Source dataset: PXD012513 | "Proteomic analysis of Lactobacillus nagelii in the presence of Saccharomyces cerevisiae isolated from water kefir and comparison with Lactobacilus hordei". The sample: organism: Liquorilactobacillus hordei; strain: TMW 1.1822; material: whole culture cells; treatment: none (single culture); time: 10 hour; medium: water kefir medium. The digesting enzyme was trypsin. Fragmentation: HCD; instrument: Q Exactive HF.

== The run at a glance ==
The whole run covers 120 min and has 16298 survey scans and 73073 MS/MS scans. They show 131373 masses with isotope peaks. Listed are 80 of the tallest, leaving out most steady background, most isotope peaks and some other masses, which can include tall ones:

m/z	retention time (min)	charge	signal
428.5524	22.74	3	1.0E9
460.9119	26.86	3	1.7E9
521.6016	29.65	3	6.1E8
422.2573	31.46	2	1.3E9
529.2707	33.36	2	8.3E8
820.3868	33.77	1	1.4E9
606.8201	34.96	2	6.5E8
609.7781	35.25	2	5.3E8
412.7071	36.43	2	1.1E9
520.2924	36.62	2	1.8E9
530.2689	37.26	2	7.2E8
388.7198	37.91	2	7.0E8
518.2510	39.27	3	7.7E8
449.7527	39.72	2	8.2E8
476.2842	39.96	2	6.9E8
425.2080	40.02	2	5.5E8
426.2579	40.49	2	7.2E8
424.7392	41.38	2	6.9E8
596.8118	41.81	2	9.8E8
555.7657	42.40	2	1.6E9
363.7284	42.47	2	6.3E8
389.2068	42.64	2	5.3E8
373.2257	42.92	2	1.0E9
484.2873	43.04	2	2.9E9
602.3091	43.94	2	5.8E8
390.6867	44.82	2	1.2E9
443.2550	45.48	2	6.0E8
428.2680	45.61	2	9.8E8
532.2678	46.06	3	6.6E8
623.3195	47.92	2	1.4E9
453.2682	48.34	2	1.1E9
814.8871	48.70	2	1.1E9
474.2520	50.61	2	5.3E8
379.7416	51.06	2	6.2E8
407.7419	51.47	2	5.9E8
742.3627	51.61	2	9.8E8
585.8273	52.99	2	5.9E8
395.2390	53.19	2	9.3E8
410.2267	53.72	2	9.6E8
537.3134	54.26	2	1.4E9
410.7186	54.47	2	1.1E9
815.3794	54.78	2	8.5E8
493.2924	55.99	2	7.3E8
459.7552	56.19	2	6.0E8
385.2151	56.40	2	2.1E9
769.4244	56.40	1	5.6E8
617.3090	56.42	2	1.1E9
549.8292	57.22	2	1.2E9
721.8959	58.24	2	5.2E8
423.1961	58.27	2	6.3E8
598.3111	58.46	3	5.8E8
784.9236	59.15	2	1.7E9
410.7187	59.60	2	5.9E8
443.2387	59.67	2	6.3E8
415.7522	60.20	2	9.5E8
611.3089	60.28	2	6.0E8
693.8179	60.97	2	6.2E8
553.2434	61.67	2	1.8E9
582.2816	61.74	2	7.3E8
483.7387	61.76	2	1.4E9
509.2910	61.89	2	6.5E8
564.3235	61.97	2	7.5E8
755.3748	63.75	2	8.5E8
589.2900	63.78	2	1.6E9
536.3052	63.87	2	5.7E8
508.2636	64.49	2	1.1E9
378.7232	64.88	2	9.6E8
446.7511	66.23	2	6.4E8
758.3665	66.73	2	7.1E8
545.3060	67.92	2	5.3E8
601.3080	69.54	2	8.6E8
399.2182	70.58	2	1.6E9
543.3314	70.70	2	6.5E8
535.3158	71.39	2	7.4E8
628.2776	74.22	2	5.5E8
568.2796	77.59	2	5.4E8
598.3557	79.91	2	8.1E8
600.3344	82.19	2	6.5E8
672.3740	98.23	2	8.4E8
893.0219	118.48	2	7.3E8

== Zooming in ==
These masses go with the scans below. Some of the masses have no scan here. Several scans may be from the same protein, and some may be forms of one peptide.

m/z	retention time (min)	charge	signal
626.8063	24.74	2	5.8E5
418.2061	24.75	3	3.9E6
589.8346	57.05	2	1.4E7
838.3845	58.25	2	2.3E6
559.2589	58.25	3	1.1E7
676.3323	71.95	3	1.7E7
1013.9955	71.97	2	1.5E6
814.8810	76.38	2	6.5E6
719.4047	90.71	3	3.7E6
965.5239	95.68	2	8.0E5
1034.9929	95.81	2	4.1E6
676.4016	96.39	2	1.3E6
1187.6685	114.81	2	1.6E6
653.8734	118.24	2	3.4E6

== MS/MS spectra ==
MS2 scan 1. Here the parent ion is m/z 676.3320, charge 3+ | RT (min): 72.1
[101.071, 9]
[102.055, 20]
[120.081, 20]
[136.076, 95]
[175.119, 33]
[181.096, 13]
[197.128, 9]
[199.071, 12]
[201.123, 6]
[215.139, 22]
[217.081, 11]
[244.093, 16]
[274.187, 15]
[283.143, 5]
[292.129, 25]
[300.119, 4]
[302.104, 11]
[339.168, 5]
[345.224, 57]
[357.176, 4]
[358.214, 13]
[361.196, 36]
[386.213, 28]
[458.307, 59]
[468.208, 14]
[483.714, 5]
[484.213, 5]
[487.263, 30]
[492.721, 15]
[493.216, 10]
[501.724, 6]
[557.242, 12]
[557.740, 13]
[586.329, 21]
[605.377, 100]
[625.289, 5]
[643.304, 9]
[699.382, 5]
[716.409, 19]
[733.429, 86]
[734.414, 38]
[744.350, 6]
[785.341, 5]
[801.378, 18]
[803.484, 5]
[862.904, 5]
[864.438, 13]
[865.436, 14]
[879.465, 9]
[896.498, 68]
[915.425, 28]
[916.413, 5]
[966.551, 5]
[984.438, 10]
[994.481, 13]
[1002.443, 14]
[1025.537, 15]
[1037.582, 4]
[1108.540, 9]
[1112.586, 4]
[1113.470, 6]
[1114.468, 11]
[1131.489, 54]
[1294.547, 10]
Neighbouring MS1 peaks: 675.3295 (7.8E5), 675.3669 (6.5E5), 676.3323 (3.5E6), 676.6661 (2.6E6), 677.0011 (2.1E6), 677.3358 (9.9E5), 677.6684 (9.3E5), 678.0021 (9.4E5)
Peptide call: ELRDETGNSEYQFIAVR - almost certain, 99%
Protein: NH(3)-dependent NAD(+) synthetase (nadE, A0A3Q8CX52, Liquorilactobacillus hordei)
Assigned peaks:
* 101.071 = Imm-Q
* 102.055 = a1
* 120.081 = Imm-F
* 136.076 = Imm-Y
* 175.119 = y1
* 199.071 = int. SE-H2O
* 215.139 = a2
* 217.081 = int. SE
* 274.187 = y2
* 292.129 = int. YQ
* 345.224 = y3
* 458.307 = y4
* 492.721 = b9-H2O++
* 493.216 = b9-NH3++
* 501.724 = b9++
* 557.242 = b10-H2O++
* 557.740 = b10-NH3++
* 605.377 = y5
* 625.289 = b5-H2O
* 643.304 = b5
* 716.409 = y6-NH3
* 733.429 = y6
* 744.350 = b6
* 785.341 = b13++
* 801.378 = b7
* 879.465 = y7-NH3
* 896.498 = y7
* 915.425 = b8
* 984.438 = b9-H2O
* 1002.443 = b9
* 1025.537 = y8
* 1112.586 = y9
* 1113.470 = b10-H2O
* 1114.468 = b10-NH3
* 1131.489 = b10
* 1294.547 = b11

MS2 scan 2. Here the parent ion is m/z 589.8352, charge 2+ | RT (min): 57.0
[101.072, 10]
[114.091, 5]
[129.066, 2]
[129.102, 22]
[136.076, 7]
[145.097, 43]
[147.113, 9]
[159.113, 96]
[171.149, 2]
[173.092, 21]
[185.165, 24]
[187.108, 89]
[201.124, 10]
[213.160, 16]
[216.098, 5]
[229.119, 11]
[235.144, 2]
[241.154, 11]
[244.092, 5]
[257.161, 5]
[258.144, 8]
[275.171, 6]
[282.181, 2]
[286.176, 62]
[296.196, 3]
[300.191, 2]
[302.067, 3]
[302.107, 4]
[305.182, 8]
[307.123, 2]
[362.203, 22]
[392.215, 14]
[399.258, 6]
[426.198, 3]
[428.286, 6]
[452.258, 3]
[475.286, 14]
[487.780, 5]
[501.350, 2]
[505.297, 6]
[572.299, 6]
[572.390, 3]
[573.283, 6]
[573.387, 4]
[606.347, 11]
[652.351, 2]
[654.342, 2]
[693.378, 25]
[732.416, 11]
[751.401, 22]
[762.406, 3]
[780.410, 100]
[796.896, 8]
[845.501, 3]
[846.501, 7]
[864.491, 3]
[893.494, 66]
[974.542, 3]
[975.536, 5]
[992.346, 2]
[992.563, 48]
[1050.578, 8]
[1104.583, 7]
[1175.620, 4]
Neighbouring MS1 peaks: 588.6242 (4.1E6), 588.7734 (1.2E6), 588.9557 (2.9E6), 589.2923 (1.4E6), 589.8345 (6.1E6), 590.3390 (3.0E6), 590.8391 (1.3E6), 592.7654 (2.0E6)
Peptide call: SVVLSSTLSSAK - almost certain, 99%
Protein: Proline iminopeptidase (BSQ49_00190, A0A3Q8CL13, Liquorilactobacillus hordei)
Assigned peaks:
* 129.102 = y1-H2O
* 147.113 = y1
* 159.113 = a2
* 185.165 = int. VL-CO
* 187.108 = b2
* 201.124 = y2-NH3
* 213.160 = int. VL
* 282.181 = int. VLS-H2O
* 286.176 = b3
* 300.191 = int. VLS
* 305.182 = y3
* 392.215 = y4
* 399.258 = b4
* 487.780 = y10-H2O++
* 505.297 = y5
* 606.347 = y6
* 693.378 = y7
* 762.406 = y8-H2O
* 780.410 = y8
* 893.494 = y9
* 975.536 = y10-NH3
* 992.563 = y10
Probable co-eluting peptide: TASSDQAEEIC[Carbamidomethyl]AVVRK (3+, m/z 588.62): b2 173.092, y4 501.350, y5 572.390, y6 732.416, y7 845.501, y8 974.542

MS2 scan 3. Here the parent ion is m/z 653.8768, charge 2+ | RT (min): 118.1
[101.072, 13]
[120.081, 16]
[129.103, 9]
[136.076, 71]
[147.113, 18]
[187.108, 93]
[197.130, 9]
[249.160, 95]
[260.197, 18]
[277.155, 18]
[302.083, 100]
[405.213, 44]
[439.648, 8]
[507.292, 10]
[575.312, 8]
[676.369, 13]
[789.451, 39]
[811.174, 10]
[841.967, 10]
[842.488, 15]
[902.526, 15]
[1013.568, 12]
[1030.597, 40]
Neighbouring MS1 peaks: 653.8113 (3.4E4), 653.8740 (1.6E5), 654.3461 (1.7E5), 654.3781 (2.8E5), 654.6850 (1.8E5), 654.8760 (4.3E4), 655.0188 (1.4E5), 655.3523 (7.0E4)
Peptide call: YLQILTEWLK - highly likely, 90%
Protein: Proline iminopeptidase (BSQ49_00190, A0A3Q8CL13, Liquorilactobacillus hordei)
Assigned peaks:
* 101.072 = Imm-Q
* 129.103 = y1-H2O
* 136.076 = Imm-Y
* 147.113 = y1
* 249.160 = a2
* 260.197 = y2
* 277.155 = b2
* 405.213 = b3
* 507.292 = y8-NH3++
* 575.312 = y4
* 676.369 = y5
* 789.451 = y6
* 902.526 = y7
* 1013.568 = y8-NH3
* 1030.597 = y8

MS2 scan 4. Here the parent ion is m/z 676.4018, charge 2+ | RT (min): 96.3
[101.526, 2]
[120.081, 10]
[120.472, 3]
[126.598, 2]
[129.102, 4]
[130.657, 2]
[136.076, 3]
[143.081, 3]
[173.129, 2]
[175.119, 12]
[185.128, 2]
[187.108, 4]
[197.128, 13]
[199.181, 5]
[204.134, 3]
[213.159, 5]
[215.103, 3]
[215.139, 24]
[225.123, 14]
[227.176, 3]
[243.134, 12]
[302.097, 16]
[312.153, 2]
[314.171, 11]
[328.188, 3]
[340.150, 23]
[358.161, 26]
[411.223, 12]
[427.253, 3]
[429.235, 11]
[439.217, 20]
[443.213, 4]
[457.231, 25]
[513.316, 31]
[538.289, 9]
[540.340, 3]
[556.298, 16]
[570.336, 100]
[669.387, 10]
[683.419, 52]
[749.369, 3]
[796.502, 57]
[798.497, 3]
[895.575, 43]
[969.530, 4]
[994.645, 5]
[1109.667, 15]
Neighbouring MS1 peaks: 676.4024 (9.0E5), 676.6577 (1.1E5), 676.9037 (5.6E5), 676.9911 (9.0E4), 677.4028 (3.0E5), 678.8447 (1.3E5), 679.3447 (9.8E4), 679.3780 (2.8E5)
Peptide call: EIDVVLLGPQIR - almost certain, 99%
Protein: PTS sugar transporter subunit IIB (BSQ49_00610, A0A3Q8CJG0, Liquorilactobacillus hordei)
Assigned peaks:
* 175.119 = y1
* 187.108 = int. DV-CO
* 199.181 = int. LL-CO
* 213.159 = int. VL
* 215.103 = int. DV
* 215.139 = a2
* 225.123 = b2-H2O
* 227.176 = int. LL
* 243.134 = b2
* 314.171 = int. DVV
* 328.188 = int. IDV
* 340.150 = b3-H2O
* 358.161 = b3
* 427.253 = int. IDVV
* 429.235 = a4
* 439.217 = b4-H2O
* 457.231 = b4
* 513.316 = y4
* 538.289 = b5-H2O
* 556.298 = b5
* 570.336 = y5
* 669.387 = b6
* 683.419 = y6
* 796.502 = y7
* 895.575 = y8
* 994.645 = y9
* 1109.667 = y10

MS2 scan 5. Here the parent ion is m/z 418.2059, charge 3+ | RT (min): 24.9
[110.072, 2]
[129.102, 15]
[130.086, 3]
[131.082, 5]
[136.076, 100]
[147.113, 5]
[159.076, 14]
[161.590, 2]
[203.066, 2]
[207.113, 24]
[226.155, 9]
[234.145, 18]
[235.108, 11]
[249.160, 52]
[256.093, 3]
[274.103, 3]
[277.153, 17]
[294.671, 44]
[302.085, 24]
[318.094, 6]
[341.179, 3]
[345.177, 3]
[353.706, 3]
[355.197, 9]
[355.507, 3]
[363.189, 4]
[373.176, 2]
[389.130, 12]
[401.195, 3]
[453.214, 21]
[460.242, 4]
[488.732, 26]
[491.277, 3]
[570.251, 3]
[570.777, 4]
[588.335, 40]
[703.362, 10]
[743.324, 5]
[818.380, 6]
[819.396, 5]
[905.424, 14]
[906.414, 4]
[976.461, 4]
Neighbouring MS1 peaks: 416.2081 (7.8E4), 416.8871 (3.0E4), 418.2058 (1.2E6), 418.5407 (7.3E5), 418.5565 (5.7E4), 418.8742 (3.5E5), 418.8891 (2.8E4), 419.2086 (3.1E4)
Peptide call: LYASDDPKESK - almost certain, 99%
Protein: Proline iminopeptidase (BSQ49_00190, A0A3Q8CL13, Liquorilactobacillus hordei)
Assigned peaks:
* 129.102 = y1-H2O
* 130.086 = y1-NH3
* 131.082 = int. AS-CO
* 136.076 = Imm-Y
* 147.113 = y1
* 159.076 = int. AS
* 203.066 = int. SD
* 207.113 = int. YA-CO
* 226.155 = int. PK
* 234.145 = y2
* 235.108 = int. YA
* 249.160 = a2
* 256.093 = int. ASD-H2O
* 274.103 = int. ASD
* 277.153 = b2
* 294.671 = y5++
* 318.094 = int. SDD
* 341.179 = int. DPK
* 345.177 = y3-H2O
* 355.197 = int. PKE
* 363.189 = y3
* 389.130 = int. ASDD
* 453.214 = y8++
* 488.732 = y9++
* 491.277 = y4
* 588.335 = y5
* 703.362 = y6
* 905.424 = y8
* 976.461 = y9

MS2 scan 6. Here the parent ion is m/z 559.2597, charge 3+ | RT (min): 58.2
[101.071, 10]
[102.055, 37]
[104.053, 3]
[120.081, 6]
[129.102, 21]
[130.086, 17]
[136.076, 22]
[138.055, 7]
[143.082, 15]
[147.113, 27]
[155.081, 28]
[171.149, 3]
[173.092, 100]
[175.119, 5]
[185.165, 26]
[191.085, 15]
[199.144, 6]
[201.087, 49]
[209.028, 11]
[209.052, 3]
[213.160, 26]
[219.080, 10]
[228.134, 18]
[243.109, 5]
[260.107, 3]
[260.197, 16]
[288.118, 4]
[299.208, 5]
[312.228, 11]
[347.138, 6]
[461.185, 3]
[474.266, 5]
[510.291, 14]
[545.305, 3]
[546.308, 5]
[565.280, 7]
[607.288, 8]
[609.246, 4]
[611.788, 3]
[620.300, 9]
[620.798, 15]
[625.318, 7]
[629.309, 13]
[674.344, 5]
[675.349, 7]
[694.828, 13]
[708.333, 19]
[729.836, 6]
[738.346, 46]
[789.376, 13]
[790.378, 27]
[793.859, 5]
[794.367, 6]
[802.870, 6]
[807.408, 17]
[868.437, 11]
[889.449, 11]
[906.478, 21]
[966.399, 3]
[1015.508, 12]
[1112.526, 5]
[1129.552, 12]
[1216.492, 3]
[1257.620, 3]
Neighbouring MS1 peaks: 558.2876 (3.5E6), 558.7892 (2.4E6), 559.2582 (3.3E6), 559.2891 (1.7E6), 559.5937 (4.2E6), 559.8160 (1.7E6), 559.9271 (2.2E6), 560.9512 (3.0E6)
Peptide call: AESMQNFKDDSYLK - almost certain, 99%
Protein: Proline iminopeptidase (BSQ49_00190, A0A3Q8CL13, Liquorilactobacillus hordei)
Assigned peaks:
* 101.071 = Imm-Q
* 102.055 = Imm-E
* 104.053 = Imm-M
* 120.081 = Imm-F
* 129.102 = y1-H2O
* 130.086 = y1-NH3
* 136.076 = Imm-Y
* 147.113 = y1
* 173.092 = a2
* 191.085 = int. SM-CO
* 201.087 = b2
* 219.080 = int. SM
* 243.109 = int. QN
* 260.107 = int. MQ
* 260.197 = y2
* 288.118 = b3
* 347.138 = int. SMQ
* 510.291 = y4
* 565.280 = y9++
* 620.300 = y10-H2O++
* 620.798 = y10-NH3++
* 625.318 = y5
* 629.309 = y10++
* 694.828 = y11++
* 729.836 = y12-NH3++
* 738.346 = y12++
* 793.859 = y13-H2O++
* 794.367 = y13-H2O++ isotope
* 802.870 = y13++
* 868.437 = y7
* 1015.508 = y8
* 1112.526 = y9-NH3
* 1129.552 = y9
* 1257.620 = y10
Probable co-eluting peptide: LVVVTGMSGAGK (2+, m/z 559.81): b2 213.160, b3 312.228, y7 607.288, y8 708.333, y9 807.408

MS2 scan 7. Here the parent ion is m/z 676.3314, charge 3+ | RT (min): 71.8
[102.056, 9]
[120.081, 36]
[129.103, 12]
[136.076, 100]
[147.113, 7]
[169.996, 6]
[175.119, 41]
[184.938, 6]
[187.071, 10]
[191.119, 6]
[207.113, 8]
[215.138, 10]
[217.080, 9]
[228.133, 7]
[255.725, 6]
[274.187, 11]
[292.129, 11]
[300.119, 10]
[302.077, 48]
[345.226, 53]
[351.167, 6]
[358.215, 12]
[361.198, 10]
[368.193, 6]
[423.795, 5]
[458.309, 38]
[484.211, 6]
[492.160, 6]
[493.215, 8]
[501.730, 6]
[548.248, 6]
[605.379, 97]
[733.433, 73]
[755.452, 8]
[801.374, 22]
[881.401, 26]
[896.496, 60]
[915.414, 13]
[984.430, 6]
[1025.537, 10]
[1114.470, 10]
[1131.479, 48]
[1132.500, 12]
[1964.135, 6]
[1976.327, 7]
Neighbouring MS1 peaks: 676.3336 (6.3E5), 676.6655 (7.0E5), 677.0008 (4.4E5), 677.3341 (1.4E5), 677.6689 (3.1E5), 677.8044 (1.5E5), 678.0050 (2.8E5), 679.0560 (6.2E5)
The same precursor as scan 1 and at about the same time. Shared peaks include that scan's y1, y2, y3, y4, y5, y6, y7 and y8.
Peptide call: ELRDETGNSEYQFIAVR - almost certain, 99%
Protein: NH(3)-dependent NAD(+) synthetase (nadE, A0A3Q8CX52, Liquorilactobacillus hordei)
Assigned peaks:
* 102.056 = a1
* 120.081 = Imm-F
* 136.076 = Imm-Y
* 175.119 = y1
* 191.119 = b3-H2O++
* 215.138 = a2
* 217.080 = int. SE
* 274.187 = y2
* 292.129 = int. YQ
* 345.226 = y3
* 458.309 = y4
* 493.215 = b9-NH3++
* 501.730 = b9++
* 605.379 = y5
* 733.433 = y6
* 801.374 = b7
* 896.496 = y7
* 915.414 = b8
* 984.430 = b9-H2O
* 1025.537 = y8
* 1114.470 = b10-NH3
* 1131.479 = b10

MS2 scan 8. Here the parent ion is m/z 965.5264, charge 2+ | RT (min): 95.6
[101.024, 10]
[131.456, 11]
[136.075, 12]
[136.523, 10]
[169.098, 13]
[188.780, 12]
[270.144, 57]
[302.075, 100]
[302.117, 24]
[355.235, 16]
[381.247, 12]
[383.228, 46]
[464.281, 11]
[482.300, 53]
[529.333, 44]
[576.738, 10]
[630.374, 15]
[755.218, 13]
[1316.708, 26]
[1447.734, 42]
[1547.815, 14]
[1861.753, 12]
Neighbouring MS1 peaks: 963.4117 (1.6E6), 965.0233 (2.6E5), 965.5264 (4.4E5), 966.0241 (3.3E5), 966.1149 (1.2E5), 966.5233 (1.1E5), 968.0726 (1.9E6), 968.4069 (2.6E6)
Peptide call: TPALVMSGINDLSTPVVSK via the M+1 peak - highly likely, 90%
Protein: Proline iminopeptidase (BSQ49_00190, A0A3Q8CL13, Liquorilactobacillus hordei)
Assigned peaks:
* 169.098 = int. PA
* 270.144 = b3
* 355.235 = a4
* 381.247 = int. PALV
* 383.228 = b4
* 464.281 = b5-H2O
* 482.300 = b5
* 529.333 = y5
* 630.374 = y6
* 1316.708 = y13
* 1447.734 = y14

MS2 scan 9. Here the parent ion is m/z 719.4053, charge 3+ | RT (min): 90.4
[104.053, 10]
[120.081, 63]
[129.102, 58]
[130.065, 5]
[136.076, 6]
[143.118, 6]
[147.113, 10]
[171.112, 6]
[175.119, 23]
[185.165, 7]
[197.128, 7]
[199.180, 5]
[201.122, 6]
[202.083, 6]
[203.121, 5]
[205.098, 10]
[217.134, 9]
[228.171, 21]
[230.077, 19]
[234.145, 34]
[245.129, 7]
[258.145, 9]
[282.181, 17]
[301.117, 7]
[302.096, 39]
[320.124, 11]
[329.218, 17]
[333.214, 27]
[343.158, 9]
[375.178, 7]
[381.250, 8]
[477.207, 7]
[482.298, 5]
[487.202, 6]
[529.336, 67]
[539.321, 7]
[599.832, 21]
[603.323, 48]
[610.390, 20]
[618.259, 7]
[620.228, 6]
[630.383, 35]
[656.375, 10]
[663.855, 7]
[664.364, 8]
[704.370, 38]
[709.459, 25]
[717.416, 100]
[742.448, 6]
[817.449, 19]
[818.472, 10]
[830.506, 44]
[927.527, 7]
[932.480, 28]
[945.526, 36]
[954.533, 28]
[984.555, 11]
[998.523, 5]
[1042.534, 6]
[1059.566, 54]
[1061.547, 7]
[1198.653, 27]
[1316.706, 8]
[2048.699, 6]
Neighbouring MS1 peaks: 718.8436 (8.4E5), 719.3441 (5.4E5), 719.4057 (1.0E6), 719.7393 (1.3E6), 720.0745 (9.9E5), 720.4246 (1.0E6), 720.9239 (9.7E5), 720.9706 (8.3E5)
Peptide call: VKTPALVMSGINDLSTPVVSK - almost certain, 99%
Protein: Proline iminopeptidase (BSQ49_00190, A0A3Q8CL13, Liquorilactobacillus hordei)
Assigned peaks:
* 104.053 = Imm-M
* 129.102 = y1-H2O
* 143.118 = int. GI-CO
* 147.113 = y1
* 171.112 = int. GI
* 197.128 = int. PV
* 201.122 = int. LS
* 202.083 = int. ND-CO
* 228.171 = b2
* 230.077 = int. ND
* 234.145 = y2
* 258.145 = int. SGI
* 282.181 = int. PAL
* 329.218 = b3
* 333.214 = y3
* 343.158 = int. IND
* 381.250 = int. PALV
* 529.336 = y5
* 610.390 = b6
* 630.383 = y6
* 663.855 = b13++
* 709.459 = b7
* 717.416 = y7
* 830.506 = y8
* 927.527 = b9
* 945.526 = y9
* 984.555 = b10
* 1042.534 = y10-NH3
* 1059.566 = y10
* 1316.706 = y13

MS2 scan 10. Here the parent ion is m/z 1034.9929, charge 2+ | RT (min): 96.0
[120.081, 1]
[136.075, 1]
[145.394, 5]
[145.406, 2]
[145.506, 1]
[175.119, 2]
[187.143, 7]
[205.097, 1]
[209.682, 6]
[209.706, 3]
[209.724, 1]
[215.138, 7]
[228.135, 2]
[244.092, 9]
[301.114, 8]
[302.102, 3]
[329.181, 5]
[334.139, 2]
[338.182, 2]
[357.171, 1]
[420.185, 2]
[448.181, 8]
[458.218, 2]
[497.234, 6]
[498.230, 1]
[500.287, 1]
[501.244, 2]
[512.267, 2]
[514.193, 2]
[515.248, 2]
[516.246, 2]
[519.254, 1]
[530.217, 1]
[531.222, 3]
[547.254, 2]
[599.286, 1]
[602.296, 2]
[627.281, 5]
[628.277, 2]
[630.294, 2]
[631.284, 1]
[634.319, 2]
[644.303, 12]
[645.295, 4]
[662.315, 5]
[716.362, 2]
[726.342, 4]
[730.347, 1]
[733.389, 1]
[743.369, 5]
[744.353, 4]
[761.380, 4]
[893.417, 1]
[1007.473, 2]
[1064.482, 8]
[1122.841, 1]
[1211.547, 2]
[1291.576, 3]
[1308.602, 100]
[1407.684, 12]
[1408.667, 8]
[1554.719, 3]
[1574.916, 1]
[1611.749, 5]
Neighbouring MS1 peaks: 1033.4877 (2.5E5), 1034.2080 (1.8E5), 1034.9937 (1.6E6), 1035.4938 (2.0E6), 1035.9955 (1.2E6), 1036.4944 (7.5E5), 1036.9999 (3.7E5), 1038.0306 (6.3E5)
Peptide call: TINEGFVPFGNYQTYYR - almost certain, 99%
Protein: Proline iminopeptidase (BSQ49_00190, A0A3Q8CL13, Liquorilactobacillus hordei)
Assigned peaks:
* 120.081 = Imm-F
* 136.075 = Imm-Y
* 175.119 = y1
* 187.143 = a2
* 205.097 = int. GF
* 215.138 = b2
* 228.135 = int. IN
* 244.092 = int. NE
* 301.114 = int. NEG
* 329.181 = b3
* 334.139 = int. EGF
* 338.182 = y2
* 448.181 = int. NEGF
* 458.218 = b4
* 497.234 = b5-H2O
* 501.244 = y3
* 515.248 = b5
* 602.296 = y4
* 634.319 = a6
* 644.303 = b6-H2O
* 645.295 = b6-NH3
* 662.315 = b6
* 730.347 = y5
* 733.389 = a7
* 743.369 = b7-H2O
* 744.353 = b7-NH3
* 761.380 = b7
* 893.417 = y6
* 1007.473 = y7
* 1064.482 = y8
* 1211.547 = y9
* 1291.576 = y10-NH3
* 1308.602 = y10
* 1407.684 = y11
* 1554.719 = y12
* 1611.749 = y13

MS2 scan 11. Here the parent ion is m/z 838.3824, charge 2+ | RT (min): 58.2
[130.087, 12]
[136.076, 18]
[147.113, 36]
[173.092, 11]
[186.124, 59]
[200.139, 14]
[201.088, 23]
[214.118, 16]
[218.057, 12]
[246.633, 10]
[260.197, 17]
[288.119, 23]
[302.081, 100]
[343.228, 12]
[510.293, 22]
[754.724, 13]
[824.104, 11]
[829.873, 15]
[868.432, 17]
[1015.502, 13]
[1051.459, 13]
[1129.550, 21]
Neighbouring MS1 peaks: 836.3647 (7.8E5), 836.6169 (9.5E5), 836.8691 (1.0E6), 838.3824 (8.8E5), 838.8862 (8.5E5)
The same neutral mass as scan 6, at another charge and at about the same time. Recurring here: that scan's b2, b3, y1, y2, y4, y7, y8 and y9.
Peptide call: AESMQNFKDDSYLK - almost certain, 99%
Protein: Proline iminopeptidase (BSQ49_00190, A0A3Q8CL13, Liquorilactobacillus hordei)
Assigned peaks:
* 130.087 = y1-NH3
* 136.076 = Imm-Y
* 147.113 = y1
* 173.092 = a2
* 201.088 = b2
* 260.197 = y2
* 288.119 = b3
* 510.293 = y4
* 829.873 = p-NH3++
* 868.432 = y7
* 1015.502 = y8
* 1051.459 = b9
* 1129.550 = y9

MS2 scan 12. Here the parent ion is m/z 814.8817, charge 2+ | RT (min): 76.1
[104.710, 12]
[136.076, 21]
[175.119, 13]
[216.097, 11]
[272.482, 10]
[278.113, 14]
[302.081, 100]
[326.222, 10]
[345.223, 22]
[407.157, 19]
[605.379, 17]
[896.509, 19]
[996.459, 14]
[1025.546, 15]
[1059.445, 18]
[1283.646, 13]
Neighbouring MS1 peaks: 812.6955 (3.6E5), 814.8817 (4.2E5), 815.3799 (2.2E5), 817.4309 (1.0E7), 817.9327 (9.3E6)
Against scan 7, this peptide measures about 398.22 Da lighter. Shared peaks include scan 7's y1, y3, y5, y7 and y8.
Peptide call: DETGNSEYQFIAVR - highly likely, 90%
Protein: NH(3)-dependent NAD(+) synthetase (nadE, A0A3Q8CX52, Liquorilactobacillus hordei)
Assigned peaks:
* 136.076 = Imm-Y
* 175.119 = y1
* 345.223 = y3
* 605.379 = y5
* 896.509 = y7
* 1025.546 = y8
* 1283.646 = y11

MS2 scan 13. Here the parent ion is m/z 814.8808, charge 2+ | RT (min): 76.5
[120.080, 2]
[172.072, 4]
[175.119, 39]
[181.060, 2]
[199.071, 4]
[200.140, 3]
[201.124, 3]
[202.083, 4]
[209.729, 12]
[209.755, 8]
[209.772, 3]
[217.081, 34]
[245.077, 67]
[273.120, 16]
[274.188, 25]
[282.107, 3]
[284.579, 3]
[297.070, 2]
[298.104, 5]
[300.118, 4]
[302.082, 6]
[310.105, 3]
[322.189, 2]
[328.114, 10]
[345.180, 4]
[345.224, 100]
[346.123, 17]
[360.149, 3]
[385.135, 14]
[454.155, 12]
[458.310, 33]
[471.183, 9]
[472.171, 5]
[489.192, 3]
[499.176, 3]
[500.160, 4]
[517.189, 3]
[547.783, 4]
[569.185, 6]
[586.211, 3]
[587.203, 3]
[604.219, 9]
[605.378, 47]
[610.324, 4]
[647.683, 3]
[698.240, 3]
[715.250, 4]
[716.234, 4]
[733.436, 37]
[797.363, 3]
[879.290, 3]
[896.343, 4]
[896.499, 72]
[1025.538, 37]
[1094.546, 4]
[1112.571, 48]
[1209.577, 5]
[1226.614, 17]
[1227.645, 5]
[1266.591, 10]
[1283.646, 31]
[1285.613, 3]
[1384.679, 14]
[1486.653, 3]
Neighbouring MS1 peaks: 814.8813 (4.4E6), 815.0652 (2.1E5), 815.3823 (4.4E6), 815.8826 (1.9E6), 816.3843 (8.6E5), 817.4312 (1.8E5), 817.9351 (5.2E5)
Same precursor as scan 12 and at about the same time. The peaks in common include scan 12's y1, y3, y5, y7, y8 and y11.
Peptide call: DETGNSEYQFIAVR - almost certain, 99%
Protein: NH(3)-dependent NAD(+) synthetase (nadE, A0A3Q8CX52, Liquorilactobacillus hordei)
Assigned peaks:
* 120.080 = Imm-F
* 172.072 = int. GN
* 175.119 = y1
* 202.083 = int. NS
* 217.081 = a2
* 245.077 = b2
* 273.120 = int. TGN
* 274.188 = y2
* 328.114 = b3-H2O
* 345.224 = y3
* 346.123 = b3
* 360.149 = int. TGNS
* 385.135 = b4-H2O
* 458.310 = y4
* 489.192 = a5
* 499.176 = b5-H2O
* 500.160 = b5-NH3
* 517.189 = b5
* 547.783 = y9-H2O++
* 586.211 = b6-H2O
* 604.219 = b6
* 605.378 = y5
* 715.250 = b7-H2O
* 716.234 = b7-NH3
* 733.436 = y6
* 879.290 = b8-NH3
* 896.499 = y7
* 1025.538 = y8
* 1112.571 = y9
* 1209.577 = y10-NH3
* 1226.614 = y10
* 1283.646 = y11
* 1384.679 = y12

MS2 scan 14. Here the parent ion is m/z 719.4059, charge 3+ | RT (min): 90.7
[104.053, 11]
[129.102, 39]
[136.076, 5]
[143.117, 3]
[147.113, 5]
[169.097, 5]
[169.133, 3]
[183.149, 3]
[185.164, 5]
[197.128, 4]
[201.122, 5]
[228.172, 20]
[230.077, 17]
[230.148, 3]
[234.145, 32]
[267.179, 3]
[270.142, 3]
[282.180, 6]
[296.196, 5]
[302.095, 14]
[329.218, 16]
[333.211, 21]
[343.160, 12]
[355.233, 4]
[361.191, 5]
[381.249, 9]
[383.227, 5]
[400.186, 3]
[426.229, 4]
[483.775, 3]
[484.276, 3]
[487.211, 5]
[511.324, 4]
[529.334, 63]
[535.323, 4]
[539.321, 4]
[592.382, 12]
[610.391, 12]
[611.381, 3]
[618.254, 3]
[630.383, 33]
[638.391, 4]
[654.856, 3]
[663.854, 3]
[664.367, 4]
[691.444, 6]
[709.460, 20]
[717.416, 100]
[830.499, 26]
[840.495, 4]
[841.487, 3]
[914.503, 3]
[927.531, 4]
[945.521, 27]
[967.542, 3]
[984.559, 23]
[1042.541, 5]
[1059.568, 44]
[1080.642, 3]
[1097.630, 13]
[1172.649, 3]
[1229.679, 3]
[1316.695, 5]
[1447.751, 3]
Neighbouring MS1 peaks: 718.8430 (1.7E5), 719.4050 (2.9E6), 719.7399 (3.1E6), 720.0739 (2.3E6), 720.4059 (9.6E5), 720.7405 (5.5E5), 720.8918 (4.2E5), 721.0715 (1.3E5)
The same precursor as scan 9 and at about the same time. Shared peaks include scan 9's y3, y5, y6, y7, y8, y9, y10 and y13.
Peptide call: VKTPALVMSGINDLSTPVVSK - almost certain, 99%
Protein: Proline iminopeptidase (BSQ49_00190, A0A3Q8CL13, Liquorilactobacillus hordei)
Assigned peaks:
* 104.053 = Imm-M
* 129.102 = y1-H2O
* 147.113 = y1
* 169.097 = int. PA
* 169.133 = int. PV-CO
* 197.128 = int. PV
* 201.122 = int. LS
* 228.172 = b2
* 230.077 = int. ND
* 230.148 = int. KT
* 234.145 = y2
* 270.142 = int. TPA
* 282.180 = int. PAL
* 296.196 = int. PVV
* 329.218 = b3
* 333.211 = y3
* 343.160 = int. IND
* 355.233 = b7++
* 381.249 = int. PALV
* 383.227 = int. TPAL
* 400.186 = int. GIND
* 483.775 = b10-H2O++
* 484.276 = b10-NH3++
* 511.324 = y5-H2O
* 529.334 = y5
* 592.382 = b6-H2O
* 610.391 = b6
* 630.383 = y6
* 654.856 = b13-H2O++
* 663.854 = b13++
* 691.444 = b7-H2O
* 709.460 = b7
* 717.416 = y7
* 830.499 = y8
* 840.495 = b8
* 914.503 = y18++
* 927.531 = b9
* 945.521 = y9
* 967.542 = b10-NH3
* 984.559 = b10
* 1042.541 = y10-NH3
* 1059.568 = y10
* 1097.630 = b11
* 1172.649 = y11
* 1229.679 = y12
* 1316.695 = y13
* 1447.751 = y14

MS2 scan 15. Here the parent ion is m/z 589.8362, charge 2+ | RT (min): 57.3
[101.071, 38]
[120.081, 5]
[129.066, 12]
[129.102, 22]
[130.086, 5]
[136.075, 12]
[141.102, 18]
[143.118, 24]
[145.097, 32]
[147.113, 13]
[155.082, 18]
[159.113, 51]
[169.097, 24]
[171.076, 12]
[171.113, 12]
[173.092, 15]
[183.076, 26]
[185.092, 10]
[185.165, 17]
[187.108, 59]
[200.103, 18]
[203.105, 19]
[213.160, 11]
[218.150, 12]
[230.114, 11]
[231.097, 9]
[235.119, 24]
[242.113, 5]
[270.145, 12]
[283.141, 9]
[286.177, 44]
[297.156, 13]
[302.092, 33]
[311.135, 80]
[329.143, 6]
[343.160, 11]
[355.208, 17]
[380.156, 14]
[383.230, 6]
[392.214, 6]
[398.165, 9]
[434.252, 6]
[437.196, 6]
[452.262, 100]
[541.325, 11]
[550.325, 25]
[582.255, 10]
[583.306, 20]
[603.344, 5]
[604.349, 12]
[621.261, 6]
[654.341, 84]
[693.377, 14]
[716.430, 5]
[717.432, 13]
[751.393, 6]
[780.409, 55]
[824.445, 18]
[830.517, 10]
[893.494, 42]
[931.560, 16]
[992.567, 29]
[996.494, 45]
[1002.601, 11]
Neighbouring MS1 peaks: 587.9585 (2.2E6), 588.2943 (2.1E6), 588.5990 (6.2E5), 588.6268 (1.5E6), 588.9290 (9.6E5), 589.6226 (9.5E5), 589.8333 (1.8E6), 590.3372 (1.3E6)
The same precursor as scan 2 and at about the same time. Recurring here: that scan's b2, b3, y1, y4, y7, y8, y9 and y10.
Peptide call: SVVLSSTLSSAK - almost certain, 99%
Protein: Proline iminopeptidase (BSQ49_00190, A0A3Q8CL13, Liquorilactobacillus hordei)
Assigned peaks:
* 129.102 = y1-H2O
* 130.086 = y1-NH3
* 147.113 = y1
* 159.113 = a2
* 169.097 = b2-H2O
* 187.108 = b2
* 218.150 = y2
* 286.177 = b3
* 392.214 = y4
* 693.377 = y7
* 780.409 = y8
* 893.494 = y9
* 992.567 = y10

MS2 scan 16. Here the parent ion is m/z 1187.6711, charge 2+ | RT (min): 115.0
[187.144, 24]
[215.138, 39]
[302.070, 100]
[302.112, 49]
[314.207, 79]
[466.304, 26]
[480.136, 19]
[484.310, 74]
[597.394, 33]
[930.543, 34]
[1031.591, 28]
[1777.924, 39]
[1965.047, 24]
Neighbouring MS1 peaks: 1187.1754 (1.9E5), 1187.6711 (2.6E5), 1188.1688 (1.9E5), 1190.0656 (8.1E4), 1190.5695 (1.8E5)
Peptide call: TLVLGISGGQDSTLTGTLSQLAIK via the M+1 peak - about even, 55%
Protein: NH(3)-dependent NAD(+) synthetase (nadE, A0A3Q8CX52, Liquorilactobacillus hordei), if the peptide is right
Assigned peaks:
* 187.144 = a2
* 215.138 = b2
* 314.207 = b3
* 466.304 = b5-H2O
* 484.310 = b5
* 597.394 = b6

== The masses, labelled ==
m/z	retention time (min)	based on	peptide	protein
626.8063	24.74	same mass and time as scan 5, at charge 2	LYASDDPKESK	Proline iminopeptidase (A0A3Q8CL13)
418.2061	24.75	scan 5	LYASDDPKESK	Proline iminopeptidase (A0A3Q8CL13)
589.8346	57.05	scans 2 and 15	SVVLSSTLSSAK	Proline iminopeptidase (A0A3Q8CL13)
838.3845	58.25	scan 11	AESMQNFKDDSYLK	Proline iminopeptidase (A0A3Q8CL13)
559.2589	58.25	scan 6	AESMQNFKDDSYLK	Proline iminopeptidase (A0A3Q8CL13)
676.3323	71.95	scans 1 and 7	ELRDETGNSEYQFIAVR	nadE
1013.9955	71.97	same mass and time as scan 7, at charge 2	ELRDETGNSEYQFIAVR	nadE
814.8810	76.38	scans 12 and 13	DETGNSEYQFIAVR	nadE
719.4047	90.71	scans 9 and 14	VKTPALVMSGINDLSTPVVSK	Proline iminopeptidase (A0A3Q8CL13)
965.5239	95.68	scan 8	TPALVMSGINDLSTPVVSK via the M+1 peak	Proline iminopeptidase (A0A3Q8CL13)
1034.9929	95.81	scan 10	TINEGFVPFGNYQTYYR	Proline iminopeptidase (A0A3Q8CL13)
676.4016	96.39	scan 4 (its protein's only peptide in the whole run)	EIDVVLLGPQIR	PTS sugar transporter subunit IIB (A0A3Q8CJG0) (rests on one peptide)
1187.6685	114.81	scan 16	TLVLGISGGQDSTLTGTLSQLAIK via the M+1 peak (uncertain)	nadE, if the peptide is right
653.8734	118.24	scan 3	YLQILTEWLK	Proline iminopeptidase (A0A3Q8CL13)

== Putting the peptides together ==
- Scans 1, 7, 12 and 13: 2 peptides of NH(3)-dependent NAD(+) synthetase (nadE, A0A3Q8CX52, Liquorilactobacillus hordei). These scans cover residues 67-83 of its 275 residues. Scan 16 may belong here too.
- Scans 2, 3, 5, 6, 8, 9, 10, 11, 14 and 15: 7 peptides of Proline iminopeptidase (BSQ49_00190, A0A3Q8CL13, Liquorilactobacillus hordei). These scans cover residues 5-21, 128-139, 163-176, 184-194, 236-256 and 285-294 of its 297 residues.